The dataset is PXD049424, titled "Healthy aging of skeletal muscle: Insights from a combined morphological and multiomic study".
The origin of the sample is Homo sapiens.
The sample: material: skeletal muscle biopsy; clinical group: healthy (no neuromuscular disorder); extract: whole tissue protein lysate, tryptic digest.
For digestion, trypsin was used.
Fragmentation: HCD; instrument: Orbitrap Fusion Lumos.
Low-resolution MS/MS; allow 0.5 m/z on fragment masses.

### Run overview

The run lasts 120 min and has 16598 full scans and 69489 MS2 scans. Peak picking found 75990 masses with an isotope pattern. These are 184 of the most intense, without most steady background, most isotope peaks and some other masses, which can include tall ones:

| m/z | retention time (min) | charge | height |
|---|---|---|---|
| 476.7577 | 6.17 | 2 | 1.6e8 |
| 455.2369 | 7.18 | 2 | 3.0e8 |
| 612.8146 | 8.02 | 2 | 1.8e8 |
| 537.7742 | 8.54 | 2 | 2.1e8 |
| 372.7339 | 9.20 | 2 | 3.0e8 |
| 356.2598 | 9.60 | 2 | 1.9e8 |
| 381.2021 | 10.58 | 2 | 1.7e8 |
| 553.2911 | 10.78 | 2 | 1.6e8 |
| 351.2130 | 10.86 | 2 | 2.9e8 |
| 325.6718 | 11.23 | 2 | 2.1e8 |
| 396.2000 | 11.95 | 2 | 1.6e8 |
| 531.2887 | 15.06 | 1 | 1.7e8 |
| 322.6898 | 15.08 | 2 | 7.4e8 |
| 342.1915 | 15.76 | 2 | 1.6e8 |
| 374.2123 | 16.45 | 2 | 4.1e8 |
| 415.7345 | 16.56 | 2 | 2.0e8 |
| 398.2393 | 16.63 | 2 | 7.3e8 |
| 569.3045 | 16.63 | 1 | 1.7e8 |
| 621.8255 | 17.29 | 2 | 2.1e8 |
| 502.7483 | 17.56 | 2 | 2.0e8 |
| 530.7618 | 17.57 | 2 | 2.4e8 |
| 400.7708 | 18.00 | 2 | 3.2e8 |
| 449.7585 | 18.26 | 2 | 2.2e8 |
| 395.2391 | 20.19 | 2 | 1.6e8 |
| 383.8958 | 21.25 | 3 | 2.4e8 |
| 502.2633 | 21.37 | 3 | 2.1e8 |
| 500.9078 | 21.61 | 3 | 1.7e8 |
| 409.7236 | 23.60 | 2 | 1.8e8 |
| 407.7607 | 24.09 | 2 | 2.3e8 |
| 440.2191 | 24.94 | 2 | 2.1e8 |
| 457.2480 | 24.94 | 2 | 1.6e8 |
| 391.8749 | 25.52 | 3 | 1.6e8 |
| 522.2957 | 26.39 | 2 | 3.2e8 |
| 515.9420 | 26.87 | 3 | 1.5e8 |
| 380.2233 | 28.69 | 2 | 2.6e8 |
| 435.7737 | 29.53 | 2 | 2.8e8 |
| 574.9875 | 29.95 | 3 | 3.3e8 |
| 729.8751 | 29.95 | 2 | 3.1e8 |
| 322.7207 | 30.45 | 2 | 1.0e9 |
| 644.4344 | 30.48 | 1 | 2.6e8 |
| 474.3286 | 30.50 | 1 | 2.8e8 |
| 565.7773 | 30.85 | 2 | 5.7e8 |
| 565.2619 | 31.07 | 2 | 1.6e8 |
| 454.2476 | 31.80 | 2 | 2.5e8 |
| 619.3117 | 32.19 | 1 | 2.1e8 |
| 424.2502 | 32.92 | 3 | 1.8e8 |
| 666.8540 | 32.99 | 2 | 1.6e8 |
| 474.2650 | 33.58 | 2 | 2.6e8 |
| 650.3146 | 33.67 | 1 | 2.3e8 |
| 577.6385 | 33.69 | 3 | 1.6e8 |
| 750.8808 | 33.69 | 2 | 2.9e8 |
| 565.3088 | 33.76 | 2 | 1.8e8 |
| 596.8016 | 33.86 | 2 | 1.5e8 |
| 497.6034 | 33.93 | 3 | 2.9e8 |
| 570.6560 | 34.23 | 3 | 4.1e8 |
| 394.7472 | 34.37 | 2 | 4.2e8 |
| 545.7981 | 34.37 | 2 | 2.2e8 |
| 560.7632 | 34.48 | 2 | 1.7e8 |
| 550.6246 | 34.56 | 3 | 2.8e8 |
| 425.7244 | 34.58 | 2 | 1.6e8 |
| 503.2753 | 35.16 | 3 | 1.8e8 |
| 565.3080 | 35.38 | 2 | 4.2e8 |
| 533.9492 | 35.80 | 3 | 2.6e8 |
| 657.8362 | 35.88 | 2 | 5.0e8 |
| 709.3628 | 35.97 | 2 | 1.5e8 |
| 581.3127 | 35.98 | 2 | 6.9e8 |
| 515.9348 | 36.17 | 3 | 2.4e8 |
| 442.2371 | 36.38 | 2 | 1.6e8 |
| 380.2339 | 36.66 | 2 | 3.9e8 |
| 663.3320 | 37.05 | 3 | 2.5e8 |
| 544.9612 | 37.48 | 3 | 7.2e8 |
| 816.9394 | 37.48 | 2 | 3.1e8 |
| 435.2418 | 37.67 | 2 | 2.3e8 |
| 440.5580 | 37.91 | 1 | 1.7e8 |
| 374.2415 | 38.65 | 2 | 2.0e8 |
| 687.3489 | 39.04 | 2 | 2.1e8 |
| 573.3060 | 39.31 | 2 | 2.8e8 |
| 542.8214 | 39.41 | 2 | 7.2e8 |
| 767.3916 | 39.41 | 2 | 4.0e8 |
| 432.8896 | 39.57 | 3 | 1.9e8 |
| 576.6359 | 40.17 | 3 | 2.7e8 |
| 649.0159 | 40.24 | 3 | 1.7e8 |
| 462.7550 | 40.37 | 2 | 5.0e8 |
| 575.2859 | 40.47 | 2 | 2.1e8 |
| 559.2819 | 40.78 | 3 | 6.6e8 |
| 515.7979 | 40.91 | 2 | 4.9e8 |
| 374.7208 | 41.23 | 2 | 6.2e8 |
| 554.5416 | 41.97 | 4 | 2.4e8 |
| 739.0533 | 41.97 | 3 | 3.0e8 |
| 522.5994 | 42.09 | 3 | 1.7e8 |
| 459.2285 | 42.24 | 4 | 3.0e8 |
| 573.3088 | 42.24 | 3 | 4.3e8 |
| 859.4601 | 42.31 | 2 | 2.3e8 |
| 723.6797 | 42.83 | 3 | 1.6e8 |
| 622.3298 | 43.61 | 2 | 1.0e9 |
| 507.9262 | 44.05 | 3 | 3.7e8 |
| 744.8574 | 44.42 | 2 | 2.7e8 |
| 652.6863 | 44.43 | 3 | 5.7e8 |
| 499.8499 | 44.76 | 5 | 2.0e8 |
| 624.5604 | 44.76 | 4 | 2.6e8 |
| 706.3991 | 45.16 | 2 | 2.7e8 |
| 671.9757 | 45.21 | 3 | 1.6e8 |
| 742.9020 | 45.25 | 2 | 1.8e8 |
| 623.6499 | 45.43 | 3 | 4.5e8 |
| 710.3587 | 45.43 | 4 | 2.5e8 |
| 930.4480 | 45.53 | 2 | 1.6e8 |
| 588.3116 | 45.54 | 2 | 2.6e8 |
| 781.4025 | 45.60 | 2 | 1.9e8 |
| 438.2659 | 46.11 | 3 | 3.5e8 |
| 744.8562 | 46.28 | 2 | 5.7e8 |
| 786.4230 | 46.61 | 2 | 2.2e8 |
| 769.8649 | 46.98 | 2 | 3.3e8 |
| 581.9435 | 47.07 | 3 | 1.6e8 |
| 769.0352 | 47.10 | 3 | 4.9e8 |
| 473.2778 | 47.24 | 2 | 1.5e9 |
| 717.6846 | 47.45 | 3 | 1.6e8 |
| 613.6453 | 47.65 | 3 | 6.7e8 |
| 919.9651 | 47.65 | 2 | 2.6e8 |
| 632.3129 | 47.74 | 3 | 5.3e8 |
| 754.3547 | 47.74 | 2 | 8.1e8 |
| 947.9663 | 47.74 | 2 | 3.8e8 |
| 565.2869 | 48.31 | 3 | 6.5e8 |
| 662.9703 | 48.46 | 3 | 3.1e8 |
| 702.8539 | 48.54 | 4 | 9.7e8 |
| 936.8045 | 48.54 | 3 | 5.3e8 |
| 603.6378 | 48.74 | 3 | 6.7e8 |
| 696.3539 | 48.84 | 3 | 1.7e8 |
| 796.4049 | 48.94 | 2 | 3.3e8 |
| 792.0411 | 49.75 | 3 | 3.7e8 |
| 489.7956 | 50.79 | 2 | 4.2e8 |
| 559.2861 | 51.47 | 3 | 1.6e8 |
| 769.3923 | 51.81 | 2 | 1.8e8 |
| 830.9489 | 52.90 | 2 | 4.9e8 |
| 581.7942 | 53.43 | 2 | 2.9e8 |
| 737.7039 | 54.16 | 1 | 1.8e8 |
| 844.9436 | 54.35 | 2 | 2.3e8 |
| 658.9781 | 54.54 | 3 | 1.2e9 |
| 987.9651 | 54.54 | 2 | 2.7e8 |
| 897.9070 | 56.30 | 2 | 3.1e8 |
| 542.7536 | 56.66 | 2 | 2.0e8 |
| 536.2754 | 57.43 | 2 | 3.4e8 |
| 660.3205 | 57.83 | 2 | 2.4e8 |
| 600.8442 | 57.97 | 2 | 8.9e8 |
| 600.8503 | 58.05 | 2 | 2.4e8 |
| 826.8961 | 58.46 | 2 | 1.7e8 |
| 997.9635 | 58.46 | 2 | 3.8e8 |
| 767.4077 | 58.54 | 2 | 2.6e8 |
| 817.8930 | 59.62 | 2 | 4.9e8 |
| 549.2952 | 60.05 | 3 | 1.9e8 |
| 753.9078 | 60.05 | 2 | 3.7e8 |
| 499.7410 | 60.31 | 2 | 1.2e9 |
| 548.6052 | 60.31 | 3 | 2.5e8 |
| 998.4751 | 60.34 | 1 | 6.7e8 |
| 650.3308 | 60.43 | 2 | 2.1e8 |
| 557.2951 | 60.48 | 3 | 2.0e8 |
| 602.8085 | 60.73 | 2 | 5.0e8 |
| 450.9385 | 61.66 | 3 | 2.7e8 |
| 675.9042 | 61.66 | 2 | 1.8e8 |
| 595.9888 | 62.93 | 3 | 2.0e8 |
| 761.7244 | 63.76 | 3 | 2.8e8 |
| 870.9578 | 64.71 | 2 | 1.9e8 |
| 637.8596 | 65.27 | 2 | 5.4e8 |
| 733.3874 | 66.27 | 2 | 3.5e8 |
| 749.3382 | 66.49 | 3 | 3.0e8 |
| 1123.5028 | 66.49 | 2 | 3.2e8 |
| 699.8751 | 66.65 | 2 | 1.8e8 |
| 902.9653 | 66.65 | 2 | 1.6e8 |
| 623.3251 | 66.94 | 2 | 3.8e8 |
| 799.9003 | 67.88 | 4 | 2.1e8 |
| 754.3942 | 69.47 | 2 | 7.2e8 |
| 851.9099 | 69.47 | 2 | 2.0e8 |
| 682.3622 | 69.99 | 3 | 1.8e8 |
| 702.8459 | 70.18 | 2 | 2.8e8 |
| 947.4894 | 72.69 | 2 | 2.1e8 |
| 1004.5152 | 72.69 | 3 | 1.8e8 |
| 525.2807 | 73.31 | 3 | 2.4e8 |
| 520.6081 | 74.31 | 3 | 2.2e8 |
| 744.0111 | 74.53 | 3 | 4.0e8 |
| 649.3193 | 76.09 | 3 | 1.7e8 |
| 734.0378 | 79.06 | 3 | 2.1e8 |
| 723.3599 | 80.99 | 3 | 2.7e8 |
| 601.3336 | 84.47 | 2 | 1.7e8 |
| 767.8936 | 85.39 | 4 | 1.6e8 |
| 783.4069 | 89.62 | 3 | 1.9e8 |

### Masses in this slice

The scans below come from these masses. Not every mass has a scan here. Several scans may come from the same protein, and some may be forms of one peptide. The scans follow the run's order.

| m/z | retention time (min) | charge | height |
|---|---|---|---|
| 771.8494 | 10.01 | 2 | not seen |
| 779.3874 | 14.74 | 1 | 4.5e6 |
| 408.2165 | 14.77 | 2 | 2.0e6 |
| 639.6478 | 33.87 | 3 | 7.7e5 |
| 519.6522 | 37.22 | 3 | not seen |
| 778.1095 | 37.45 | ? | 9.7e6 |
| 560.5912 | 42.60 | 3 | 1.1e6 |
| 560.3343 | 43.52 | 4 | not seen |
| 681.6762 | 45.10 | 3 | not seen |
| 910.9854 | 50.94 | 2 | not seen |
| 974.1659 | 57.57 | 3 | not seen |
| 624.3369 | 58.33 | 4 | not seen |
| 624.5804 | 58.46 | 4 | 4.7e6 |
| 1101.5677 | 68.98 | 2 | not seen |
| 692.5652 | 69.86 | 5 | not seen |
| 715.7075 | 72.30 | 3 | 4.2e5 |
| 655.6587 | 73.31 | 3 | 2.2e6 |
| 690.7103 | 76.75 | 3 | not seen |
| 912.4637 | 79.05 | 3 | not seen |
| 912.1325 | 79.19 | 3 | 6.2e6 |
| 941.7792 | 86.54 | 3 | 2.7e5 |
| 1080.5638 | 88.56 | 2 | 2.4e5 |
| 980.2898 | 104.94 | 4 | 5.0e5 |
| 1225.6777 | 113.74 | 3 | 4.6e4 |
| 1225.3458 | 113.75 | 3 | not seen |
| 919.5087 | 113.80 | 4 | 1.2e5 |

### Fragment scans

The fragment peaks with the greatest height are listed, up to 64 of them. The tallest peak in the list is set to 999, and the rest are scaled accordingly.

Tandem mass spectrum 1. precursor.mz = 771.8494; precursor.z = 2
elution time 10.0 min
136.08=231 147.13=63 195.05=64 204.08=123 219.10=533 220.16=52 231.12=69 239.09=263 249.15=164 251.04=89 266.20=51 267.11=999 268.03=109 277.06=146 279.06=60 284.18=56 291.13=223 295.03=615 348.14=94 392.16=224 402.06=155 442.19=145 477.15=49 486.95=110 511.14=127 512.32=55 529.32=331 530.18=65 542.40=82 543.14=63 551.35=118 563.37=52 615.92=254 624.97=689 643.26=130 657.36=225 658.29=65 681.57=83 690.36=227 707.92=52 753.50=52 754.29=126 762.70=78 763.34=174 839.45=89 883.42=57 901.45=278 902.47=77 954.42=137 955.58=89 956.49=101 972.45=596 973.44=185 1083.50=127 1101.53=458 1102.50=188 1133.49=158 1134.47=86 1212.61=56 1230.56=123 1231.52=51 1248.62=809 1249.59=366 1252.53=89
Annotated peaks:
147.13 y1 +K
204.08 y2 +G
291.13 y3 +S
392.16 y4 +T
529.32 y5 +H
657.36 y6 +K
901.45 y8 +ED
972.45 y9 +A
486.95 y9++
1101.53 y10 +E
551.35 y10++
1248.62 y11 +F
624.97 y11++
690.36 y12++ +M
295.03 b2 +YM
442.19 b3 +F
1252.53 b10
883.42 y8-H2O
954.42 y9-H2O
1083.50 y10-H2O
542.40 y10-H2O++
1230.56 y11-H2O
615.92 y11-H2O++
277.06 b2-H2O
1133.49 b9-H2O
267.11 a2
543.14 a4
754.29 y7-H2O or b6-NH3
530.18 y5 isotope
658.29 y6 isotope
902.47 y8 isotope
955.58 y9-H2O isotope
973.44 y9 isotope
1102.50 y10 isotope
1249.59 y11 isotope
Shortlist:
* YMFEAEDKHTSGK, probability 99%
Protein: Titin (TTN, Q8WZ42)

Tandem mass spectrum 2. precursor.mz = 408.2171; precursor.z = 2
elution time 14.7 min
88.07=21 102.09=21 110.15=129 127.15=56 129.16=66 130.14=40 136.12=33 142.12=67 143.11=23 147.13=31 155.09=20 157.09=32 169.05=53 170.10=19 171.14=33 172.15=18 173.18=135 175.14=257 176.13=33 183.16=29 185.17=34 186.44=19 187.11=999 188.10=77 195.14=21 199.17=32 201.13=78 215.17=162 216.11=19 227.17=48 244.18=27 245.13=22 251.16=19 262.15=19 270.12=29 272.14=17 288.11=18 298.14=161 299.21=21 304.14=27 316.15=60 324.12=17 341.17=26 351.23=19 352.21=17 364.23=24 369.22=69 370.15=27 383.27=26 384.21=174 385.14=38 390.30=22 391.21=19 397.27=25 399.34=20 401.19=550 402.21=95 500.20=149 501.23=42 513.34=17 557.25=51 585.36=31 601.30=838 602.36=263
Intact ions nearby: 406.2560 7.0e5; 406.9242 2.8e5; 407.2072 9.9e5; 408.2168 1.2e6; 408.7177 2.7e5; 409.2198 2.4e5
Annotated peaks:
175.14 y1 +R
304.14 y2 +E
401.19 y3 +P
500.20 y4 +V
601.30 y5 +T
215.17 b2 +DV
316.15 b3 +T
157.09 y1-H2O
384.21 y3-NH3
298.14 b3-H2O
397.27 b4-H2O
88.07 a1
187.11 a2
385.14 y3-NH3 isotope
402.21 y3 isotope
501.23 y4 isotope
602.36 y5 isotope
Shortlist:
* DVTVPER, probability 98%
Protein: Titin (TTN, Q8WZ42)

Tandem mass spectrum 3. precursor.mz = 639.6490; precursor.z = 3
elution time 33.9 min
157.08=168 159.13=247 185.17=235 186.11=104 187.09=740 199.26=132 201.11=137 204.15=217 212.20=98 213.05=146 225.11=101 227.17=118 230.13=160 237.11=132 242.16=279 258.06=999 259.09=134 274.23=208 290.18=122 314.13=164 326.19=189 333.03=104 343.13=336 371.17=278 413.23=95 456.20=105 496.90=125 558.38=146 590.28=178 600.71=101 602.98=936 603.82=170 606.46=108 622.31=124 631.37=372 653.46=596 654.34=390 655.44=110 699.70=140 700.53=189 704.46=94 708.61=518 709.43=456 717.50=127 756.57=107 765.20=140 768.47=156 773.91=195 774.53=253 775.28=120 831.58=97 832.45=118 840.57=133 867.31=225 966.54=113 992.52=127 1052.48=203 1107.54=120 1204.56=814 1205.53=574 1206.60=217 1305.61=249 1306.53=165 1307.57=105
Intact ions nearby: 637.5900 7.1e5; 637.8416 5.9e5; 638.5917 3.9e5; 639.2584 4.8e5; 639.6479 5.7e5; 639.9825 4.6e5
Annotated peaks:
204.15 y2 +GK
590.28 y5 +KEE
832.45 y7 +EI
992.52 y8 +C[+57.0215]
496.90 y8++
1107.54 y9 +D
1204.56 y10 +P
602.98 y10++
1305.61 y11 +T
653.46 y11++
717.50 y12++ +Q
773.91 y13++ +L
187.09 b2 +GE
258.06 b3 +A
371.17 b4 +L
159.13 a2
230.13 a3
1205.53 y10 isotope
1306.53 y11 isotope
Shortlist:
* GEALLQTPDC[+57.0215]EIKEEGK, probability 99%
Protein: Titin (TTN, Q8WZ42)

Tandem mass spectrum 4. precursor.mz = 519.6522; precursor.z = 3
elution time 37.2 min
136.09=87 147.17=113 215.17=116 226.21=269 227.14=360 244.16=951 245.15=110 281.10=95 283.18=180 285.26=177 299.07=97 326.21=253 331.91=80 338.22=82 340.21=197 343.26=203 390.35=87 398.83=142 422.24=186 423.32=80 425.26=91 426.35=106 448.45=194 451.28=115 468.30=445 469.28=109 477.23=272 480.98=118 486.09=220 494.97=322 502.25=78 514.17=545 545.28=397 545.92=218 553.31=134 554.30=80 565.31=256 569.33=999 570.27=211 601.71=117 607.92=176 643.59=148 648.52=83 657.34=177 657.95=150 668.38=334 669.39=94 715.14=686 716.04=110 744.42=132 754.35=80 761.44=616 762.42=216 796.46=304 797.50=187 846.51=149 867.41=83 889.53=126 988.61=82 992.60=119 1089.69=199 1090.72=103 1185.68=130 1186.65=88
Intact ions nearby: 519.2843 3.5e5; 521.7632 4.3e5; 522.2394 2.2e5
Annotated peaks:
147.17 y1 +K
244.16 y2 +P
343.26 y3 +V
569.33 y5 +PE
285.26 y5++
668.38 y6 +V
796.46 y7 +K
398.83 y7++
448.45 y8++ +V
992.60 y9 +P
1089.69 y10 +P
545.28 y10++
715.14 y13++ +PEL
477.23 y13+++
468.30 b4
565.31 b5 +P
283.18 b5++
761.44 b7 +PV
889.53 b8 +K
988.61 b9 +V
494.97 b9++
607.92 b11++ +PE
227.14 y2-NH3
1185.68 y11-NH3
338.22 b3-NH3
451.28 b4-NH3
648.52 b12-H2O++
226.21 b2 or y2-H2O
331.91 b6++ or y9+++
657.34 b12++ or y12-H2O++
469.28 b4 isotope
570.27 y5 isotope
669.39 y6 isotope
762.42 b7 isotope
797.50 y7 isotope
1090.72 y10 isotope
1186.65 y11-NH3 isotope
Shortlist:
* KPELPPVKVPEVPK, probability 99%
Protein: Titin (TTN, Q8WZ42)

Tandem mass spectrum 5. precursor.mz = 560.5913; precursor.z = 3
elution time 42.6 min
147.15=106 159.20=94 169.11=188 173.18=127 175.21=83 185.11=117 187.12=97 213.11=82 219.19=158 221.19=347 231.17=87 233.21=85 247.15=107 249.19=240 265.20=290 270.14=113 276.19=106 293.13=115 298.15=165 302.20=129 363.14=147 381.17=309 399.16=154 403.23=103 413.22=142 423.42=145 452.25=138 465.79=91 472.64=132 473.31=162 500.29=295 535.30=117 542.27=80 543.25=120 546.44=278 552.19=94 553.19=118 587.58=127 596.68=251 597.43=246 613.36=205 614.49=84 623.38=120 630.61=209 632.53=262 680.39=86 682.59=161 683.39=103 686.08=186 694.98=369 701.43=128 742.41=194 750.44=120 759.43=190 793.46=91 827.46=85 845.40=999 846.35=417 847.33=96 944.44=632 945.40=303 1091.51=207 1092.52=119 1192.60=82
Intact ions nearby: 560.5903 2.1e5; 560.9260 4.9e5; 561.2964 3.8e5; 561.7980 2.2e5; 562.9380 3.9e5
Annotated peaks:
147.15 y1 +K
276.19 y2 +E
413.22 y3 +H
500.29 y4 +S
613.36 y5 +L
742.41 y6 +E
845.40 y7 +C
423.42 y7++
944.44 y8 +V
1091.51 y9 +F
546.44 y9++
1192.60 y10 +T
632.53 y11++ +A
187.12 b2 +EG
169.11 b2-H2O
298.15 b3-H2O
399.16 b4-H2O
614.49 y5 isotope
846.35 y7 isotope
945.40 y8 isotope
1092.52 y9 isotope
Shortlist:
* EGETATFVCELSHEK, probability 99%
Protein: Titin (TTN, Q8WZ42)

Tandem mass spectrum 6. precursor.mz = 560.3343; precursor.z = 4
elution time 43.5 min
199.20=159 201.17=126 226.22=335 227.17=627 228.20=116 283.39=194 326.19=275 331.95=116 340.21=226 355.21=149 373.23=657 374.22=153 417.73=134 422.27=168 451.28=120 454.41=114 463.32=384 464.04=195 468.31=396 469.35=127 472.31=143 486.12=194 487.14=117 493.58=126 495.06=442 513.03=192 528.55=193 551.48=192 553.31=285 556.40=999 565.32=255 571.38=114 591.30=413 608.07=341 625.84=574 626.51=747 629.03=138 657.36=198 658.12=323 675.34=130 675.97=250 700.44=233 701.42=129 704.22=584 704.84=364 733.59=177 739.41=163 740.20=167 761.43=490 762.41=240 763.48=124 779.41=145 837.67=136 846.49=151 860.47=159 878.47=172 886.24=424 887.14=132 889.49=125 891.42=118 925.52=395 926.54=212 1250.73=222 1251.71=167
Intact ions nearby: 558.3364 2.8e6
Compared with scan 4, this peptide measures about 681.37 Da heavier. Shared peaks include that scan's b4, b5, b5++, b7, b8, b9++ and b11++. Shifted by that mass, divided by the ion's charge: that scan's y2 to 925.52 (y8 here), y5 to 1250.73 (y11 here), y5++ to 625.84 (y11++ here), y7++ to 739.41 (y13++ here), y10++ to 886.24 (y16++ here).
Annotated peaks:
373.23 y3 +PEK
472.31 y4 +V
571.38 y5 +V
700.44 y6 +E
925.52 y8 +PK
463.32 y8++
513.03 y9++ +V
1250.73 y11 +PE
625.84 y11++
417.73 y11+++
675.34 y12++ +V
739.41 y13++ +K
493.58 y13+++
837.67 y15++ +PV
886.24 y16++ +P
591.30 y16+++
629.03 y17+++ +L
704.22 y19+++ +PE
226.22 b2 +KP
355.21 b3 +E
468.31 b4 +L
565.32 b5 +P
283.39 b5++
331.95 b6++ +P
761.43 b7 +V
889.49 b8 +K
495.06 b9++ +V
608.07 b11++ +PE
657.36 b12++ +V
553.31 y5-H2O
451.28 b4-NH3
374.22 y3 isotope
469.35 b4 isotope
701.42 y6 isotope
762.41 b7 isotope
926.54 y8 isotope
1251.71 y11 isotope
Shortlist:
* KPELPPVKVPEVPKEVVPEK, probability 99%
Protein: Titin (TTN, Q8WZ42)

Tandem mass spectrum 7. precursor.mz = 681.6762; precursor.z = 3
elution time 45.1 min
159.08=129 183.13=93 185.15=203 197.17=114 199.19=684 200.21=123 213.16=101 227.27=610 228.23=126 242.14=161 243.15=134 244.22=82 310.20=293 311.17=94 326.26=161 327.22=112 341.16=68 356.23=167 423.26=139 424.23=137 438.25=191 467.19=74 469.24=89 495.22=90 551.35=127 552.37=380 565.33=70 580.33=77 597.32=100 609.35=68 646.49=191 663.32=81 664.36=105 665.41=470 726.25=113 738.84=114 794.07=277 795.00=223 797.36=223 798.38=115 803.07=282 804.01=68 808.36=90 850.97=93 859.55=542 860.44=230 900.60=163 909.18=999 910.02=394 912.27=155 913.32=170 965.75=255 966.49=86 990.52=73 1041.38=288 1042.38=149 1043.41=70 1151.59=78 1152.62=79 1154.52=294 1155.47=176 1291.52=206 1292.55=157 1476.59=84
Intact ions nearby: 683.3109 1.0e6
Annotated peaks:
726.25 y6
797.36 y7 +A
912.27 y8 +D
1041.38 y9 +E
1154.52 y10 +L
1291.52 y11 +H
646.49 y11++
1476.59 y13 +NA
738.84 y13++
803.07 y14++ +Q
859.55 y15++ +I
909.18 y16++ +V
965.75 y17++ +L
227.27 b2 +IL
326.26 b3 +V
341.16 b6++ +IQN
794.07 y14-H2O++
664.36 b6-NH3
199.19 a2
798.38 y7 isotope
1042.38 y9 isotope
1155.47 y10 isotope
1292.55 y11 isotope
Shortlist:
* ILVIQNAHLEDAGNYNCR, probability 99%
Protein: Titin (TTN, Q8WZ42)

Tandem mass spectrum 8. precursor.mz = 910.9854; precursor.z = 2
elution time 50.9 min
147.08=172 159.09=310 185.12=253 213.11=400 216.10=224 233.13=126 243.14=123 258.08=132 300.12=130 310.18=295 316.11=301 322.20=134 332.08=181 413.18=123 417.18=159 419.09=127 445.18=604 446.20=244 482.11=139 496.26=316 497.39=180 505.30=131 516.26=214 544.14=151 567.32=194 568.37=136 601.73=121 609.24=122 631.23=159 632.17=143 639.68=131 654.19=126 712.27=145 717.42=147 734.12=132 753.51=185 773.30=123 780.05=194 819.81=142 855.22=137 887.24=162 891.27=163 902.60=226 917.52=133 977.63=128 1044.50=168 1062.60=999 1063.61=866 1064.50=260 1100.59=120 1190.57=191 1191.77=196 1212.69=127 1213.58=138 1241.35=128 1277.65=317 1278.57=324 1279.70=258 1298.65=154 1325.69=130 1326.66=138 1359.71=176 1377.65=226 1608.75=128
Annotated peaks:
147.08 y1 +K
310.18 y2 +Y
496.26 y3 +W
609.24 y4 +I
1062.60 y9
1190.57 y10 +K
1277.65 y11 +S
753.51 y13++ +EV
1608.75 y14 +C
213.11 b2 +LV
316.11 b3 +C
445.18 b4 +E
544.14 b5 +V
631.23 b6 +S
1212.69 b12
1325.69 b13 +I
1044.50 y9-H2O
1359.71 y12-NH3
185.12 a2
417.18 a4
516.26 a5
159.09 imm(W)
446.20 b4 isotope
Shortlist:
* LVCEVSKPGAEVIWYK, probability 99%
Protein: Titin (TTN, Q8WZ42)

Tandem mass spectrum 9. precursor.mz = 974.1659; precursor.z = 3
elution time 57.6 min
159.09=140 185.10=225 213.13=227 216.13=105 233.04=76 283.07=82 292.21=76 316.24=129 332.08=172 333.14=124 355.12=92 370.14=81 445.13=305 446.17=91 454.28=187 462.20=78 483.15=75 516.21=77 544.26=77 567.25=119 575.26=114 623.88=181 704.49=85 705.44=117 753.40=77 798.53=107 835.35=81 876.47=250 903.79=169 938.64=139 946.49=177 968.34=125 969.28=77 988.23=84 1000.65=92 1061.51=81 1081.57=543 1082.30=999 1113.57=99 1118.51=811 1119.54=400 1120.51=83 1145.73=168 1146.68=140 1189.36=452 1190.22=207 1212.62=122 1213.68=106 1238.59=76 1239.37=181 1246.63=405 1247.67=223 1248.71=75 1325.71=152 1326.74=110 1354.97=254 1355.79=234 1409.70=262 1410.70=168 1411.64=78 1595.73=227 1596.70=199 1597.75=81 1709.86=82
Compared with scan 8, the neutral mass is about 1099.52 Da heavier. Shared peaks include scan 8's b2, b4, b5, b12 and b13. Moved by the same mass: that scan's y1 to 1246.63 (y11 here), y2 to 1409.70 (y12 here), y3 to 1595.73 (y13 here).
Annotated peaks:
333.14 y3 +TGR
462.20 y4 +E
575.26 y5 +I
946.49 y8 +EEI
1061.51 y9 +D
1118.51 y10 +G
1246.63 y11 +K
623.88 y11++
1409.70 y12 +Y
705.44 y12++
1595.73 y13 +W
798.53 y13++
1081.57 y19++
1145.73 y20++ +K
1189.36 y21++ +S
1238.59 y22++ +V
1354.97 y24++ +CE
213.13 b2 +LV
445.13 b4 +CE
544.26 b5 +V
1113.57 b11
1212.62 b12 +V
1325.71 b13 +I
988.23 b18++
185.10 a2
516.21 a5
968.34 precursor-H2O+++
159.09 imm(W)
446.17 b4 isotope
1119.54 y10 isotope
1213.68 b12 isotope
1247.67 y11 isotope
1326.74 b13 isotope
1410.70 y12 isotope
1596.70 y13 isotope
Shortlist:
* LVCEVSKPGAEVIWYKGDEEIIETGR, probability 99%
Protein: Titin (TTN, Q8WZ42)

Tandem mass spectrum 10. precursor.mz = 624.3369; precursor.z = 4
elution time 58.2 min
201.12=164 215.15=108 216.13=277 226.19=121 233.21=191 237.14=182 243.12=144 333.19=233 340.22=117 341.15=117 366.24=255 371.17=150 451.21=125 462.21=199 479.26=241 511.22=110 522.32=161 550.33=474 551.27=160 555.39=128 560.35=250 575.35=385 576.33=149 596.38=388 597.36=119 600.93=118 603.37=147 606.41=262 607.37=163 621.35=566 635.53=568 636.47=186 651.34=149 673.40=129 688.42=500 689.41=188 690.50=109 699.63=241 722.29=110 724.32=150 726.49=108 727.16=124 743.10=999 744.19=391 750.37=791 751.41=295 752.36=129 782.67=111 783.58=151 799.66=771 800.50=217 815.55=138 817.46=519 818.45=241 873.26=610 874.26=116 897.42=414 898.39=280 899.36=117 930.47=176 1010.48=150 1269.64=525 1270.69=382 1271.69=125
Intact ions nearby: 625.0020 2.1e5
Annotated peaks:
333.19 y3 +GEK
462.21 y4 +E
575.35 y5 +L
688.42 y6 +I
817.46 y7 +E
930.47 y8 +L
1269.64 y11 +PQN
635.53 y11++
699.63 y12++ +K
743.10 y13++ +S
799.66 y14++ +I
873.26 y15++ +F
237.14 b2 +VH
366.24 b3 +E
479.26 b4 +L
550.33 b5 +A
621.35 b6 +A
750.37 b7 +E
897.42 b8 +F
1010.48 b9 +I
603.37 b6-H2O
522.32 a5 or b14+++
551.27 b5 isotope
576.33 y5 isotope
689.41 y6 isotope
751.41 b7 isotope
818.45 y7 isotope
898.39 b8 isotope
1270.69 y11 isotope
Shortlist:
* VHELAAEFISKPQNLEILEGEK, probability 99%
Protein: Titin (TTN, Q8WZ42)

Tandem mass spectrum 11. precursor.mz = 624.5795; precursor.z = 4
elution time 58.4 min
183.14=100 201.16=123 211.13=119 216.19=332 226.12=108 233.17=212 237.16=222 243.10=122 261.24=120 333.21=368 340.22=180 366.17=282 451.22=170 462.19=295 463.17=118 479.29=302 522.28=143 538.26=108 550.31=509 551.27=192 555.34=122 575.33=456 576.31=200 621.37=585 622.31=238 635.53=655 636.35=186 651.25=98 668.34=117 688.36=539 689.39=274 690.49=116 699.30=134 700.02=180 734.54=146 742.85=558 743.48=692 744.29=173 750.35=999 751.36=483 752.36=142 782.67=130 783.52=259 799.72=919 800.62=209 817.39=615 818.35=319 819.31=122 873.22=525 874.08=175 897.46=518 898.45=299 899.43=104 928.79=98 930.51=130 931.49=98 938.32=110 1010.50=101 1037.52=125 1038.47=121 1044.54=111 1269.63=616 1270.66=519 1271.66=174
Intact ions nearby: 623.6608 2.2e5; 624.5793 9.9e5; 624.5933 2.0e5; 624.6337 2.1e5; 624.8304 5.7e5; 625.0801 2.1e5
Annotated peaks:
333.21 y3 +GEK
462.19 y4 +E
575.33 y5 +L
688.36 y6 +I
817.39 y7 +E
930.51 y8 +L
1044.54 y9 +N
700.02 y12++ +KPQ[+0.9840]
743.48 y13++ +S
873.22 y15++ +FI
938.32 y16++ +E
237.16 b2 +VH
366.17 b3 +E
479.29 b4 +L
550.31 b5 +A
621.37 b6 +A
750.35 b7 +E
897.46 b8 +F
1010.50 b9 +I
783.52 b14++
734.54 y13-H2O++
522.28 a5
799.72 y21+++ or y14++
463.17 y4 isotope
551.27 b5 isotope
576.31 y5 isotope
622.31 b6 isotope
689.39 y6 isotope
751.36 b7 isotope
818.35 y7 isotope
898.45 b8 isotope
931.49 y8 isotope
Shortlist:
* VHELAAEFISKPQ[+0.9840]NLEILEGEK, probability 50%
* VHELAAEFISKPQN[+0.9840]LEILEGEK, probability 30%
* VHELAAEFISKPQNLEILEGEK at M+1, probability 15%
Protein: Titin (TTN, Q8WZ42)

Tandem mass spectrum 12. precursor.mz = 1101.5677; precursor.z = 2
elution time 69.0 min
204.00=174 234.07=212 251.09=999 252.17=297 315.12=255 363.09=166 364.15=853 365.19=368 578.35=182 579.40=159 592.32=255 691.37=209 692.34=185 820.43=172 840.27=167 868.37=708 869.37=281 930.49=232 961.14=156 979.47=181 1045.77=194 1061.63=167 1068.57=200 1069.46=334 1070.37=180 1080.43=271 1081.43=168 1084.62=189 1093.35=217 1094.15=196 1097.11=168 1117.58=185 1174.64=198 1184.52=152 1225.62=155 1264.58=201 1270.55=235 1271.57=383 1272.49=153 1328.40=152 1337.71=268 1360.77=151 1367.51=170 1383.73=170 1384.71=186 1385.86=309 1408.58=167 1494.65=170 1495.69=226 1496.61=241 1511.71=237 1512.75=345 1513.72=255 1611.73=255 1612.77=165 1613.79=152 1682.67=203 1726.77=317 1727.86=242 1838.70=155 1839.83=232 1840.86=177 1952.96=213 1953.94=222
Annotated peaks:
1068.57 y9
1270.55 y11 +SD
1383.73 y12 +L
1511.71 y13 +Q
251.09 b2 +LH
364.15 b3 +I
592.32 b5 +ID
691.37 b6 +V
979.47 y8-H2O
1494.65 y13-NH3
234.07 b2-NH3
1117.58 b10-NH3
Shortlist:
* LHIIDVQLSDAGEYTC[+57.0215]VLR, probability 90%
Protein: Titin (TTN, Q8WZ42)

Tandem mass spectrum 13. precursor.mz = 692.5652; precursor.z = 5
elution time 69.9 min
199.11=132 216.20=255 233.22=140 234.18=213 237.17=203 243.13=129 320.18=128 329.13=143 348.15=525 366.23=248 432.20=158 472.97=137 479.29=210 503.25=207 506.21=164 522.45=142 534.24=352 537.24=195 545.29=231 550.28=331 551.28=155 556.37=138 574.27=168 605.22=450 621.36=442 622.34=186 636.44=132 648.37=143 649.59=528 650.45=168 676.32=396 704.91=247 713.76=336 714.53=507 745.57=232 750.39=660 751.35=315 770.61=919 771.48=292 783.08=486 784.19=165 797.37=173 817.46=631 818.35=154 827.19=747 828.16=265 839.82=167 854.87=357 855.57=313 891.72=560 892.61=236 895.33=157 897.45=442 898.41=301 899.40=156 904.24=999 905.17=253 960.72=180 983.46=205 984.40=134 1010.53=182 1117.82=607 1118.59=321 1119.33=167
Compared with scan 10, the neutral mass is about 964.47 Da heavier. Recurring here: scan 10's b2, b3, b4, b5, b6, b7, b8 and b9. Moved by the same mass, divided by the ion's charge: scan 10's y11++ to 1117.82 (y20++ here).
Annotated peaks:
234.18 y2 +SK
537.24 y5 +CSI
636.44 y6 +V
983.46 y9 +AEF
556.37 y10++ +K
770.61 y14++
827.19 y15++ +I
891.72 y16++ +E
1117.82 y20++
745.57 y20+++
817.46 y22+++ +SK
854.87 y23+++ +I
237.17 b2 +VH
366.23 b3 +E
479.29 b4 +L
550.28 b5 +A
621.36 b6 +A
750.39 b7 +E
897.45 b8 +F
1010.53 b9 +I
783.08 b14++
904.24 b16++ +LE
960.72 b17++ +I
348.15 b3-H2O
551.28 b5 isotope
622.34 b6 isotope
751.35 b7 isotope
898.41 b8 isotope
984.40 y9 isotope
Shortlist:
* VHELAAEFISKPQNLEILEGEKAEFVCSISK, probability 99%
Protein: Titin (TTN, Q8WZ42)

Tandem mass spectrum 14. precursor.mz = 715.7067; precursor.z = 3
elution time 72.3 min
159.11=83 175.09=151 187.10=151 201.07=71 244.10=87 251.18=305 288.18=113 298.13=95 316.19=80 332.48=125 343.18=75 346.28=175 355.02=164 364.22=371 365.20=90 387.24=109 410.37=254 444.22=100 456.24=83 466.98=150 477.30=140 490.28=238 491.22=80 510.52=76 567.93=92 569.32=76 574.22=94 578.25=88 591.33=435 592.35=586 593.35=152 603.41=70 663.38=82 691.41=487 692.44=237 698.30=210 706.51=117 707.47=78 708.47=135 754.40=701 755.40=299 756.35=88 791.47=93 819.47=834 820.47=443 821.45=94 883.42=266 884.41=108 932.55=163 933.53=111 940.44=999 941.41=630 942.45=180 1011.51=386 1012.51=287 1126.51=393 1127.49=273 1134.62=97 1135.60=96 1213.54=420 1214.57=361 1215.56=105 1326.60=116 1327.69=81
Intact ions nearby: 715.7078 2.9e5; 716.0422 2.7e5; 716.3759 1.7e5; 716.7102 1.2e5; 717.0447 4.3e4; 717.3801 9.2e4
Against scan 12, this peptide measures about 57.02 Da lighter. The peaks in common include scan 12's b2, b3, b5 and b6. Moved by the same mass: that scan's y9 to 1011.51, y11 to 1213.54, y12 to 1326.60.
Annotated peaks:
175.09 y1 +R
288.18 y2 +L
387.24 y3 +V
490.28 y4 +C
591.33 y5 +T
754.40 y6 +Y
883.42 y7 +E
940.44 y8 +G
1011.51 y9 +A
1126.51 y10 +D
1213.54 y11 +S
1326.60 y12 +L
251.18 b2 +LH
364.22 b3 +I
477.30 b4 +I
592.35 b5 +D
691.41 b6 +V
819.47 b7 +Q
410.37 b7++
932.55 b8 +L
466.98 b8++
510.52 b9++ +S
1134.62 b10 +D
567.93 b10++
603.41 b11++ +A
663.38 a6
791.47 a7
346.28 b6++ or b3-H2O
365.20 b3 isotope
491.22 y4 isotope
593.35 b5 isotope
692.44 b6 isotope
755.40 y6 isotope
820.47 b7 isotope
884.41 y7 isotope
933.53 b8 isotope
941.41 y8 isotope
1012.51 y9 isotope
1127.49 y10 isotope
1214.57 y11 isotope
1327.69 y12 isotope
Shortlist:
* LHIIDVQLSDAGEYTCVLR, probability 99%
Protein: Titin (TTN, Q8WZ42)

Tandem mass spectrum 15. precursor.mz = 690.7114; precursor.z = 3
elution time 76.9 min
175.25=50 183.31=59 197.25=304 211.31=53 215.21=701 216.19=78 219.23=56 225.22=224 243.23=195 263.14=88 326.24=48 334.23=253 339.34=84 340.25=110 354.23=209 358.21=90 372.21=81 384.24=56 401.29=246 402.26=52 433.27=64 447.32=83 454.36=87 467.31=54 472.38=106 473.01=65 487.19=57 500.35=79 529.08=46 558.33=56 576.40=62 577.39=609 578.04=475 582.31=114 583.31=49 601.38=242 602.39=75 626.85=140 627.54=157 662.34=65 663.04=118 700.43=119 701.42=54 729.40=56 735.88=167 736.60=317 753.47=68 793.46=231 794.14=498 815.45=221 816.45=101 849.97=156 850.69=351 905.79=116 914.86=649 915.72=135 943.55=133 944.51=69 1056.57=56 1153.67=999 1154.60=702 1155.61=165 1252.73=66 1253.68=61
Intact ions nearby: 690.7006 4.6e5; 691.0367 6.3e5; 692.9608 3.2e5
Compared with scan 2, the neutral mass is about 1254.69 Da heavier. The peaks in common include scan 2's y1, y3, y4 and y5.
Annotated peaks:
175.25 y1 +R
401.29 y3 +PE
500.35 y4 +V
601.38 y5 +T
700.43 y6 +V
815.45 y7 +D
943.55 y8 +K
472.38 y8++
1056.57 y9 +L
529.08 y9++
1153.67 y10 +P
577.39 y10++
1252.73 y11 +V
626.85 y11++
662.34 y12++ +A
793.46 y14++ +DF
849.97 y15++ +L
914.86 y16++ +E
243.23 b2 +EI
372.21 b3 +E
384.24 y3-NH3
225.22 b2-H2O
354.23 b3-H2O
467.31 b4-H2O
582.31 b5-H2O
729.40 b6-H2O
215.21 a2
735.88 y13++ or b13++
402.26 y3 isotope
602.39 y5 isotope
701.42 y6 isotope
816.45 y7 isotope
944.51 y8 isotope
1154.60 y10 isotope
1253.68 y11 isotope
Shortlist:
* EIELDFAVPLKDVTVPER, probability 99%
Protein: Titin (TTN, Q8WZ42)

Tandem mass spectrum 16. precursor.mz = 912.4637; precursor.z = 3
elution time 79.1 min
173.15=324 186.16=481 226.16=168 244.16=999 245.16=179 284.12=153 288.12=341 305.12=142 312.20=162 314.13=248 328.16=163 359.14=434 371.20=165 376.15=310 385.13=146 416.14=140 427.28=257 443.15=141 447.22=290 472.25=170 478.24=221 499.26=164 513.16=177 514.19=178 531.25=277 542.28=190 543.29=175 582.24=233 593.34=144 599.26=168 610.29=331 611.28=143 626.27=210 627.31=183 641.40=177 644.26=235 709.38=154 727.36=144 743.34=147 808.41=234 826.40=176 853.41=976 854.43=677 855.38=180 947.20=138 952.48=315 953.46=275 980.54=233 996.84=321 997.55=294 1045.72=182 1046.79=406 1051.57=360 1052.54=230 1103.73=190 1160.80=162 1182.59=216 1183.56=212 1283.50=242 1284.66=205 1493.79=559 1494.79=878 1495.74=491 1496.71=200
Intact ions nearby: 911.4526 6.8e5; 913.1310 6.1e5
Annotated peaks: -
Shortlist: no reliable match

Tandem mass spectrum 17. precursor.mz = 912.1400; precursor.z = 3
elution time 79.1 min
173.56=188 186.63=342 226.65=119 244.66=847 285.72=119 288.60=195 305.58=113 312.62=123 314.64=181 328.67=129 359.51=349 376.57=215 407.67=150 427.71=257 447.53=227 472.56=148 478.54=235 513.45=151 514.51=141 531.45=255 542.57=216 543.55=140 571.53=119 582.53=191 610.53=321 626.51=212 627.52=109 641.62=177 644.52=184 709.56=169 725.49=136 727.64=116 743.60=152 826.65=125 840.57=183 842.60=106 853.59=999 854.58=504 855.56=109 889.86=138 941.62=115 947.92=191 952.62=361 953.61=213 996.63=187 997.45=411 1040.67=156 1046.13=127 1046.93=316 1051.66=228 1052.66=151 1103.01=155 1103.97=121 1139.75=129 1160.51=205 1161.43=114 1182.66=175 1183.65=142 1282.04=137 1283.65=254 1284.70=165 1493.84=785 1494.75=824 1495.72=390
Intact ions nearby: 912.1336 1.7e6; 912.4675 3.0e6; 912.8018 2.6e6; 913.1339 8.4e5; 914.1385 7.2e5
Annotated peaks:
244.66 y2 +PK
478.54 y4 +AY
853.59 y7 +PYD
952.62 y8 +V
1051.66 y9 +V
1182.66 y10 +M
1283.65 y11 +T
1493.84 y13 +PL
889.86 y16++ +VGK
996.63 y18++ +VD
1046.13 y19++ +V
1103.01 y20++ +L
1160.51 y21++ +D
1282.04 y23++ +DQ
531.45 b5
644.52 b6 +L
743.60 b7 +V
941.62 b18++
513.45 b5-H2O
725.49 b7-H2O
842.60 b8 or b16++
854.58 y7 isotope
953.61 y8 isotope
1052.66 y9 isotope
1183.65 y10 isotope
1284.70 y11 isotope
1494.75 y13 isotope
Shortlist:
* TADQDLVVDVGKPLTMVVPYDAYPK, probability 99%
Protein: Titin (TTN, Q8WZ42)

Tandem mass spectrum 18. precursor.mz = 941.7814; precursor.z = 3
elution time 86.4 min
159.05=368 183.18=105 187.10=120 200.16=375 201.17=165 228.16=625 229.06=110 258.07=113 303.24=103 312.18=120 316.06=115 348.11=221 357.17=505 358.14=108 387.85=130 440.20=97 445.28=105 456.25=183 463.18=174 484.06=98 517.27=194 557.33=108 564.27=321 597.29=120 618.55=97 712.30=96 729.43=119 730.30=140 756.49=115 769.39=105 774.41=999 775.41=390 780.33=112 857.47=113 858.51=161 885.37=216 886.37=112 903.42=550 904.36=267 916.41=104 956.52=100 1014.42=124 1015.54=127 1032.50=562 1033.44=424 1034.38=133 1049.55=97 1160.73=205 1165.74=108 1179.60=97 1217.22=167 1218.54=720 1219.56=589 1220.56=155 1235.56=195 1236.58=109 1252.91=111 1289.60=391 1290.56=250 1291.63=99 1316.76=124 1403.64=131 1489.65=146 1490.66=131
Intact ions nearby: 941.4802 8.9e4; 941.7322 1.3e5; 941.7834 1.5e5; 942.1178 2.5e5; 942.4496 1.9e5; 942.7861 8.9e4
Annotated peaks:
348.11 y4
463.18 y5 +D
564.27 y6 +T
774.41 y8 +PL
387.85 y8++
903.42 y9 +E
1032.50 y10 +E
1218.54 y11 +W
1289.60 y12 +A
1489.65 y14 +SL
228.16 b2 +NL
357.17 b3 +E
456.25 b4 +V
557.33 b5 +T
1049.55 b9
1235.56 b11 +GE
445.28 y5-H2O
885.37 y9-H2O
1014.42 y10-H2O
1015.54 y10-NH3
769.39 b7-H2O
916.41 b8-H2O
1403.64 b13-H2O
200.16 a2
159.05 imm(W)
358.14 b3 isotope
775.41 y8 isotope
886.37 y9-H2O isotope
904.36 y9 isotope
1033.44 y10 isotope
1219.56 y11 isotope
1236.58 b11 isotope
1290.56 y12 isotope
1490.66 y14 isotope
Shortlist:
* NLEVTETFDGEVSLAWEEPLTDGGSK, probability 99%
Protein: Titin (TTN, Q8WZ42)

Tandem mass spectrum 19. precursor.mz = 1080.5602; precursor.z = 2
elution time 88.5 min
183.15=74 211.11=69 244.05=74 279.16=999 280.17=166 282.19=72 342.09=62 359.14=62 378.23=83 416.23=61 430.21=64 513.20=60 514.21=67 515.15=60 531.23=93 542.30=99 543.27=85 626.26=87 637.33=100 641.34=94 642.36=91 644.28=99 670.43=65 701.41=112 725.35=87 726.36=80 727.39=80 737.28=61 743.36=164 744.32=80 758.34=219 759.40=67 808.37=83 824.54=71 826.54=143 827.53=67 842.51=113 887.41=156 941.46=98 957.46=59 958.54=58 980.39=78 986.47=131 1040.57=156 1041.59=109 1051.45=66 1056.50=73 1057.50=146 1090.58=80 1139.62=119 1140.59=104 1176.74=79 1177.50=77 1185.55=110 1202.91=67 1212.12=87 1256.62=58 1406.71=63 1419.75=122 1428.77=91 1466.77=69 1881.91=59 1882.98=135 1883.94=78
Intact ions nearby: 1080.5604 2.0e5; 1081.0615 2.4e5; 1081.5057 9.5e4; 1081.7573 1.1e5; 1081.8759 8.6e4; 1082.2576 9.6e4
Relative to scan 17, the neutral mass is about 574.29 Da lighter. Shared peaks include that scan's b5, b6, b7 and b18++. Moved by the same mass: that scan's y7 to 279.16 (y2 here), y8 to 378.23 (y3 here).
Annotated peaks:
279.16 y2 +PY
378.23 y3 +V
416.23 b4
531.23 b5 +D
644.28 b6 +L
743.36 b7 +V
842.51 b8 +V
957.46 b9 +D
1056.50 b10 +V
1881.91 b18
941.46 b18++
513.20 b5-H2O
514.21 b5-NH3
626.26 b6-H2O
725.35 b7-H2O
824.54 b8-H2O
744.32 b7 isotope
Shortlist:
* TADQDLVVDVGKPLTMVVPY, probability 99%
Protein: Titin (TTN, Q8WZ42)

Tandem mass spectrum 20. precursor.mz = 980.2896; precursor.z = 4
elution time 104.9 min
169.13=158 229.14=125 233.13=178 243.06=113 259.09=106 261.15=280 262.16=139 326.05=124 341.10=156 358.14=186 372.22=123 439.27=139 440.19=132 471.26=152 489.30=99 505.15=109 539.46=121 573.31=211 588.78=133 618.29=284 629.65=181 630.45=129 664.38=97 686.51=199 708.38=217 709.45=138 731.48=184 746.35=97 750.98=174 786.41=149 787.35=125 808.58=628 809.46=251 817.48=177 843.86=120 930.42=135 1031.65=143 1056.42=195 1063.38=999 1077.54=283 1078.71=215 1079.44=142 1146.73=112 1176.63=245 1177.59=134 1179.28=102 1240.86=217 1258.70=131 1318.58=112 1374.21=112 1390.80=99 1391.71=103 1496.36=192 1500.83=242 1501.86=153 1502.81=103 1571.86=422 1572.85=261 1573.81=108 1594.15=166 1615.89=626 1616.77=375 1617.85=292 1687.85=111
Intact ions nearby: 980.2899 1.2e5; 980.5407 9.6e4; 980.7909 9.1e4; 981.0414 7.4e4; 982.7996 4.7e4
Annotated peaks:
262.16 y2 +DK
746.35 y6
817.48 y7 +A
930.42 y8 +L
1077.54 y9 +F
539.46 y9++
1176.63 y10 +V
588.78 y10++
1390.80 y12 +DV
1615.89 y15 +PGA
808.58 y15++
1079.44 y20++
1318.58 y24++
1594.15 y29++
1063.38 y29+++
261.15 b2 +LF
489.30 b4 +VE
618.29 b5 +E
1056.42 b9
372.22 y3-H2O
1258.70 y11-NH3
1500.83 y14-H2O
243.06 b2-H2O
471.26 b4-H2O
233.13 a2
731.48 b6 or y13++
1078.71 y9 isotope
1177.59 y10 isotope
1391.71 y12 isotope
1501.86 y14-H2O isotope
1616.77 y15 isotope
Shortlist:
* LFVEEIPVEIIRPPQDILEAPGADVVFLAELNKDK at M+1, probability 75%
* LFVEEIPVEIIRPPQ[+0.9840]DILEAPGADVVFLAELNKDK, probability 10%
* another sequence or form, probability 15%
A deamidated peptide is hard to tell from a heavier isotope of the unmodified one.
Protein: Titin (TTN, Q8WZ42)

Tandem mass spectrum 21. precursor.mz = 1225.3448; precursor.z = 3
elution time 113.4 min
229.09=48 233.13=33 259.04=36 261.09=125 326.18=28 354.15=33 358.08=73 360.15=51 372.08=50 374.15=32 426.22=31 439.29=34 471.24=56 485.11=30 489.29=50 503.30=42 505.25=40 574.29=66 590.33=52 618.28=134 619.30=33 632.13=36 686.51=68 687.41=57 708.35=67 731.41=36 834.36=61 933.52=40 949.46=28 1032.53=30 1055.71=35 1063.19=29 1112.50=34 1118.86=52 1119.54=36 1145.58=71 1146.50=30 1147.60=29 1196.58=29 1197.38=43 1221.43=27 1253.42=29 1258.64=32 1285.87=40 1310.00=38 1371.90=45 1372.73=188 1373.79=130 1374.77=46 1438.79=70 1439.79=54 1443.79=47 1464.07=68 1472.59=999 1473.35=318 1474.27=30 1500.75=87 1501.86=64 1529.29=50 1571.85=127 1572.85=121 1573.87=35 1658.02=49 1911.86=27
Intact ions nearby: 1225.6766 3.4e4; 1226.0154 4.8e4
Annotated peaks:
374.15 y3 +LNK
503.30 y4 +E
574.29 y5 +A
933.52 y8 +VFL
1032.53 y9 +V
1372.73 y13
1443.79 y14 +A
1196.58 y22++
1253.42 y23++ +I
1472.59 y27++
1658.02 y30++ +EEI
360.15 b3 +LFV
489.29 b4 +E
618.28 b5 +E
731.41 b6 +I
1438.79 b12
1258.64 y12-NH3
471.24 b4-H2O
233.13 a2
590.33 a5
261.09 y2 or b2
619.30 b5 isotope
1373.79 y13 isotope
1439.79 b12 isotope
Shortlist:
* LFVEEIPVEIIRPPQDILEAPGADVVFLAELNK, probability 99%
Protein: Titin (TTN, Q8WZ42)

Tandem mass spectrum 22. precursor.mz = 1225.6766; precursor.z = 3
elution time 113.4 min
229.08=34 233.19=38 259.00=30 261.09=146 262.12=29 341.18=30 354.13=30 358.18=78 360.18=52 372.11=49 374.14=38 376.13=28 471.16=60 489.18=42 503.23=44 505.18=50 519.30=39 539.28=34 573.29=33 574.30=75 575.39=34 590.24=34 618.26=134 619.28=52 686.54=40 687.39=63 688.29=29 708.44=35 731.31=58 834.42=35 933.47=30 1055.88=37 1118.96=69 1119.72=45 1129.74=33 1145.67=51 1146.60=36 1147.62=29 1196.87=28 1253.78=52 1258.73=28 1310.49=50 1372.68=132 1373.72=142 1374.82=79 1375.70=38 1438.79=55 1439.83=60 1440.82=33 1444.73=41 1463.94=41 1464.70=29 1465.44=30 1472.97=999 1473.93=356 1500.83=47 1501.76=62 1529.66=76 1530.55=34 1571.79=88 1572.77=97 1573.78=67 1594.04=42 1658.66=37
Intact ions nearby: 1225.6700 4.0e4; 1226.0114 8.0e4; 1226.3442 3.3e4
Relative to scan 21, the neutral mass is about 1.00 Da heavier. Recurring here: that scan's b12, y3, y4, y5, y8, y13, y23++ and y27++.
Annotated peaks:
374.14 y3 +LNK
503.23 y4 +E
574.30 y5 +A
687.39 y6 +L
834.42 y7 +F
933.47 y8 +V
1372.68 y13
1572.77 y15 +EA
1118.96 y21++
1253.78 y23++ +IR
1472.97 y27++
1594.04 y29++ +EI
360.18 b3 +LFV
489.18 b4 +E
618.26 b5 +E
731.31 b6 +I
1438.79 b12
471.16 b4-H2O
233.19 a2
590.24 a5
261.09 y2 or b2
575.39 y5 isotope
619.28 b5 isotope
688.29 y6 isotope
1373.72 y13 isotope
1439.83 b12 isotope
1573.78 y15 isotope
Shortlist:
* LFVEEIPVEIIRPPQ[+0.9840]DILEAPGADVVFLAELNK, probability 65%
* another sequence or form, probability 35%
Protein: Titin (TTN, Q8WZ42), if the peptide is right

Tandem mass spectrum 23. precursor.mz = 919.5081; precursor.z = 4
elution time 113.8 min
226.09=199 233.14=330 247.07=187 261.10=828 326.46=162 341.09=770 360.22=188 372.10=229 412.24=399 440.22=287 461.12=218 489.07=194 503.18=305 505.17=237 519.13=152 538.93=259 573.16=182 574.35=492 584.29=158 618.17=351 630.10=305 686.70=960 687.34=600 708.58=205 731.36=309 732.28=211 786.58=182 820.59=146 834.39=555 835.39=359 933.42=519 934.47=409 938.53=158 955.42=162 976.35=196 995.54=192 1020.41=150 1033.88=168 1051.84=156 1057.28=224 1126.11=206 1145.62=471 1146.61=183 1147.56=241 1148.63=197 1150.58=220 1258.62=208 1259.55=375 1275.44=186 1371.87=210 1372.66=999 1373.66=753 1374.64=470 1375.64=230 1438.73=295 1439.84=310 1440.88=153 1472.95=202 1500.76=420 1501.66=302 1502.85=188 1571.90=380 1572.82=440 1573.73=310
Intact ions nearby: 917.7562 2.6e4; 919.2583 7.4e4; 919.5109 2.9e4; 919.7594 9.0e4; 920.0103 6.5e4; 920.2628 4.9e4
Annotated peaks:
503.18 y4
574.35 y5 +A
687.34 y6 +L
834.39 y7 +F
933.42 y8 +V
1147.56 y10 +DV
1372.66 y13 +PGA
1572.82 y15 +EA
360.22 b3 +LFV
489.07 b4 +E
618.17 b5 +E
731.36 b6 +I
1438.73 b12
938.53 b16++
995.54 b17++ +I
1051.84 b18++ +L
1258.62 y12-NH3
233.14 a2
261.10 y2 or b2
835.39 y7 isotope
1148.63 y10 isotope
1373.66 y13 isotope
1439.84 b12 isotope
1573.73 y15 isotope
Shortlist:
* LFVEEIPVEIIRPPQDILEAPGADVVFLAELNK at M+1, probability 65%
* LFVEEIPVEIIR[+0.9840]PPQDILEAPGADVVFLAELNK, probability 15%
* LFVEEIPVEIIRPPQ[+0.9840]DILEAPGADVVFLAELNK, probability 5%
Protein: Titin (TTN, Q8WZ42)

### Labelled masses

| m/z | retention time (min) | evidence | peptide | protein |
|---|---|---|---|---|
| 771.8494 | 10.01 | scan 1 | YMFEAEDKHTSGK | TTN |
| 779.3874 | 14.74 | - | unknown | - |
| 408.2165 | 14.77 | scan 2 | DVTVPER | TTN |
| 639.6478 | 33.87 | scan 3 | GEALLQTPDC[+57.0215]EIKEEGK | TTN |
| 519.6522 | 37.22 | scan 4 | KPELPPVKVPEVPK | TTN |
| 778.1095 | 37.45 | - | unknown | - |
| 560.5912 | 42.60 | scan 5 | EGETATFVCELSHEK | TTN |
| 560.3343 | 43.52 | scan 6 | KPELPPVKVPEVPKEVVPEK | TTN |
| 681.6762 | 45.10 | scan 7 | ILVIQNAHLEDAGNYNCR | TTN |
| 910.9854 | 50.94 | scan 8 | LVCEVSKPGAEVIWYK | TTN |
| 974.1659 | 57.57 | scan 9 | LVCEVSKPGAEVIWYKGDEEIIETGR | TTN |
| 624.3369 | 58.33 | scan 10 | VHELAAEFISKPQNLEILEGEK | TTN |
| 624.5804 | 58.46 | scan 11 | VHELAAEFISKPQ[+0.9840]NLEILEGEK (modification uncertain) | TTN |
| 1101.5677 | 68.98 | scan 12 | LHIIDVQLSDAGEYTC[+57.0215]VLR | TTN |
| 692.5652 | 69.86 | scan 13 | VHELAAEFISKPQNLEILEGEKAEFVCSISK | TTN |
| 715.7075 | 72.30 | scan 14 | LHIIDVQLSDAGEYTCVLR | TTN |
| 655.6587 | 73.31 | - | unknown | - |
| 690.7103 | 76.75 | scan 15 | EIELDFAVPLKDVTVPER | TTN |
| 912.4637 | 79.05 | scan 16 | unknown | - |
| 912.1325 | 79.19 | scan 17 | TADQDLVVDVGKPLTMVVPYDAYPK | TTN |
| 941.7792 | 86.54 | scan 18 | NLEVTETFDGEVSLAWEEPLTDGGSK | TTN |
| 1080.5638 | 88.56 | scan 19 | TADQDLVVDVGKPLTMVVPY | TTN |
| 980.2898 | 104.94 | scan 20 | LFVEEIPVEIIRPPQDILEAPGADVVFLAELNKDK at M+1 (uncertain) | TTN |
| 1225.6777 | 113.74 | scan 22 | LFVEEIPVEIIRPPQ[+0.9840]DILEAPGADVVFLAELNK (uncertain) | TTN, if the peptide is right |
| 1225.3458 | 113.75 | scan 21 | LFVEEIPVEIIRPPQDILEAPGADVVFLAELNK | TTN |
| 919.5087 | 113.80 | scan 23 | LFVEEIPVEIIRPPQDILEAPGADVVFLAELNK at M+1 (modification uncertain) | TTN |

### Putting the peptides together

- Scans 1, 2, 3, 4, 5, 6, 7, 8, 9, 10, 11, 12, 13, 14, 15, 17, 18, 19, 20, 21 and 23: 18 peptides of Titin (TTN, Q8WZ42). These scans cover residues 11640-11659, 12102-12120, 12410-12427, 12514-12528, 12836-12848, 13070-13086, 13409-13434, 13445-13462, 13474-13504, 13832-13866, 13931-13955 and 14022-14047 of its 34350 residues. Scan 22 may belong here too.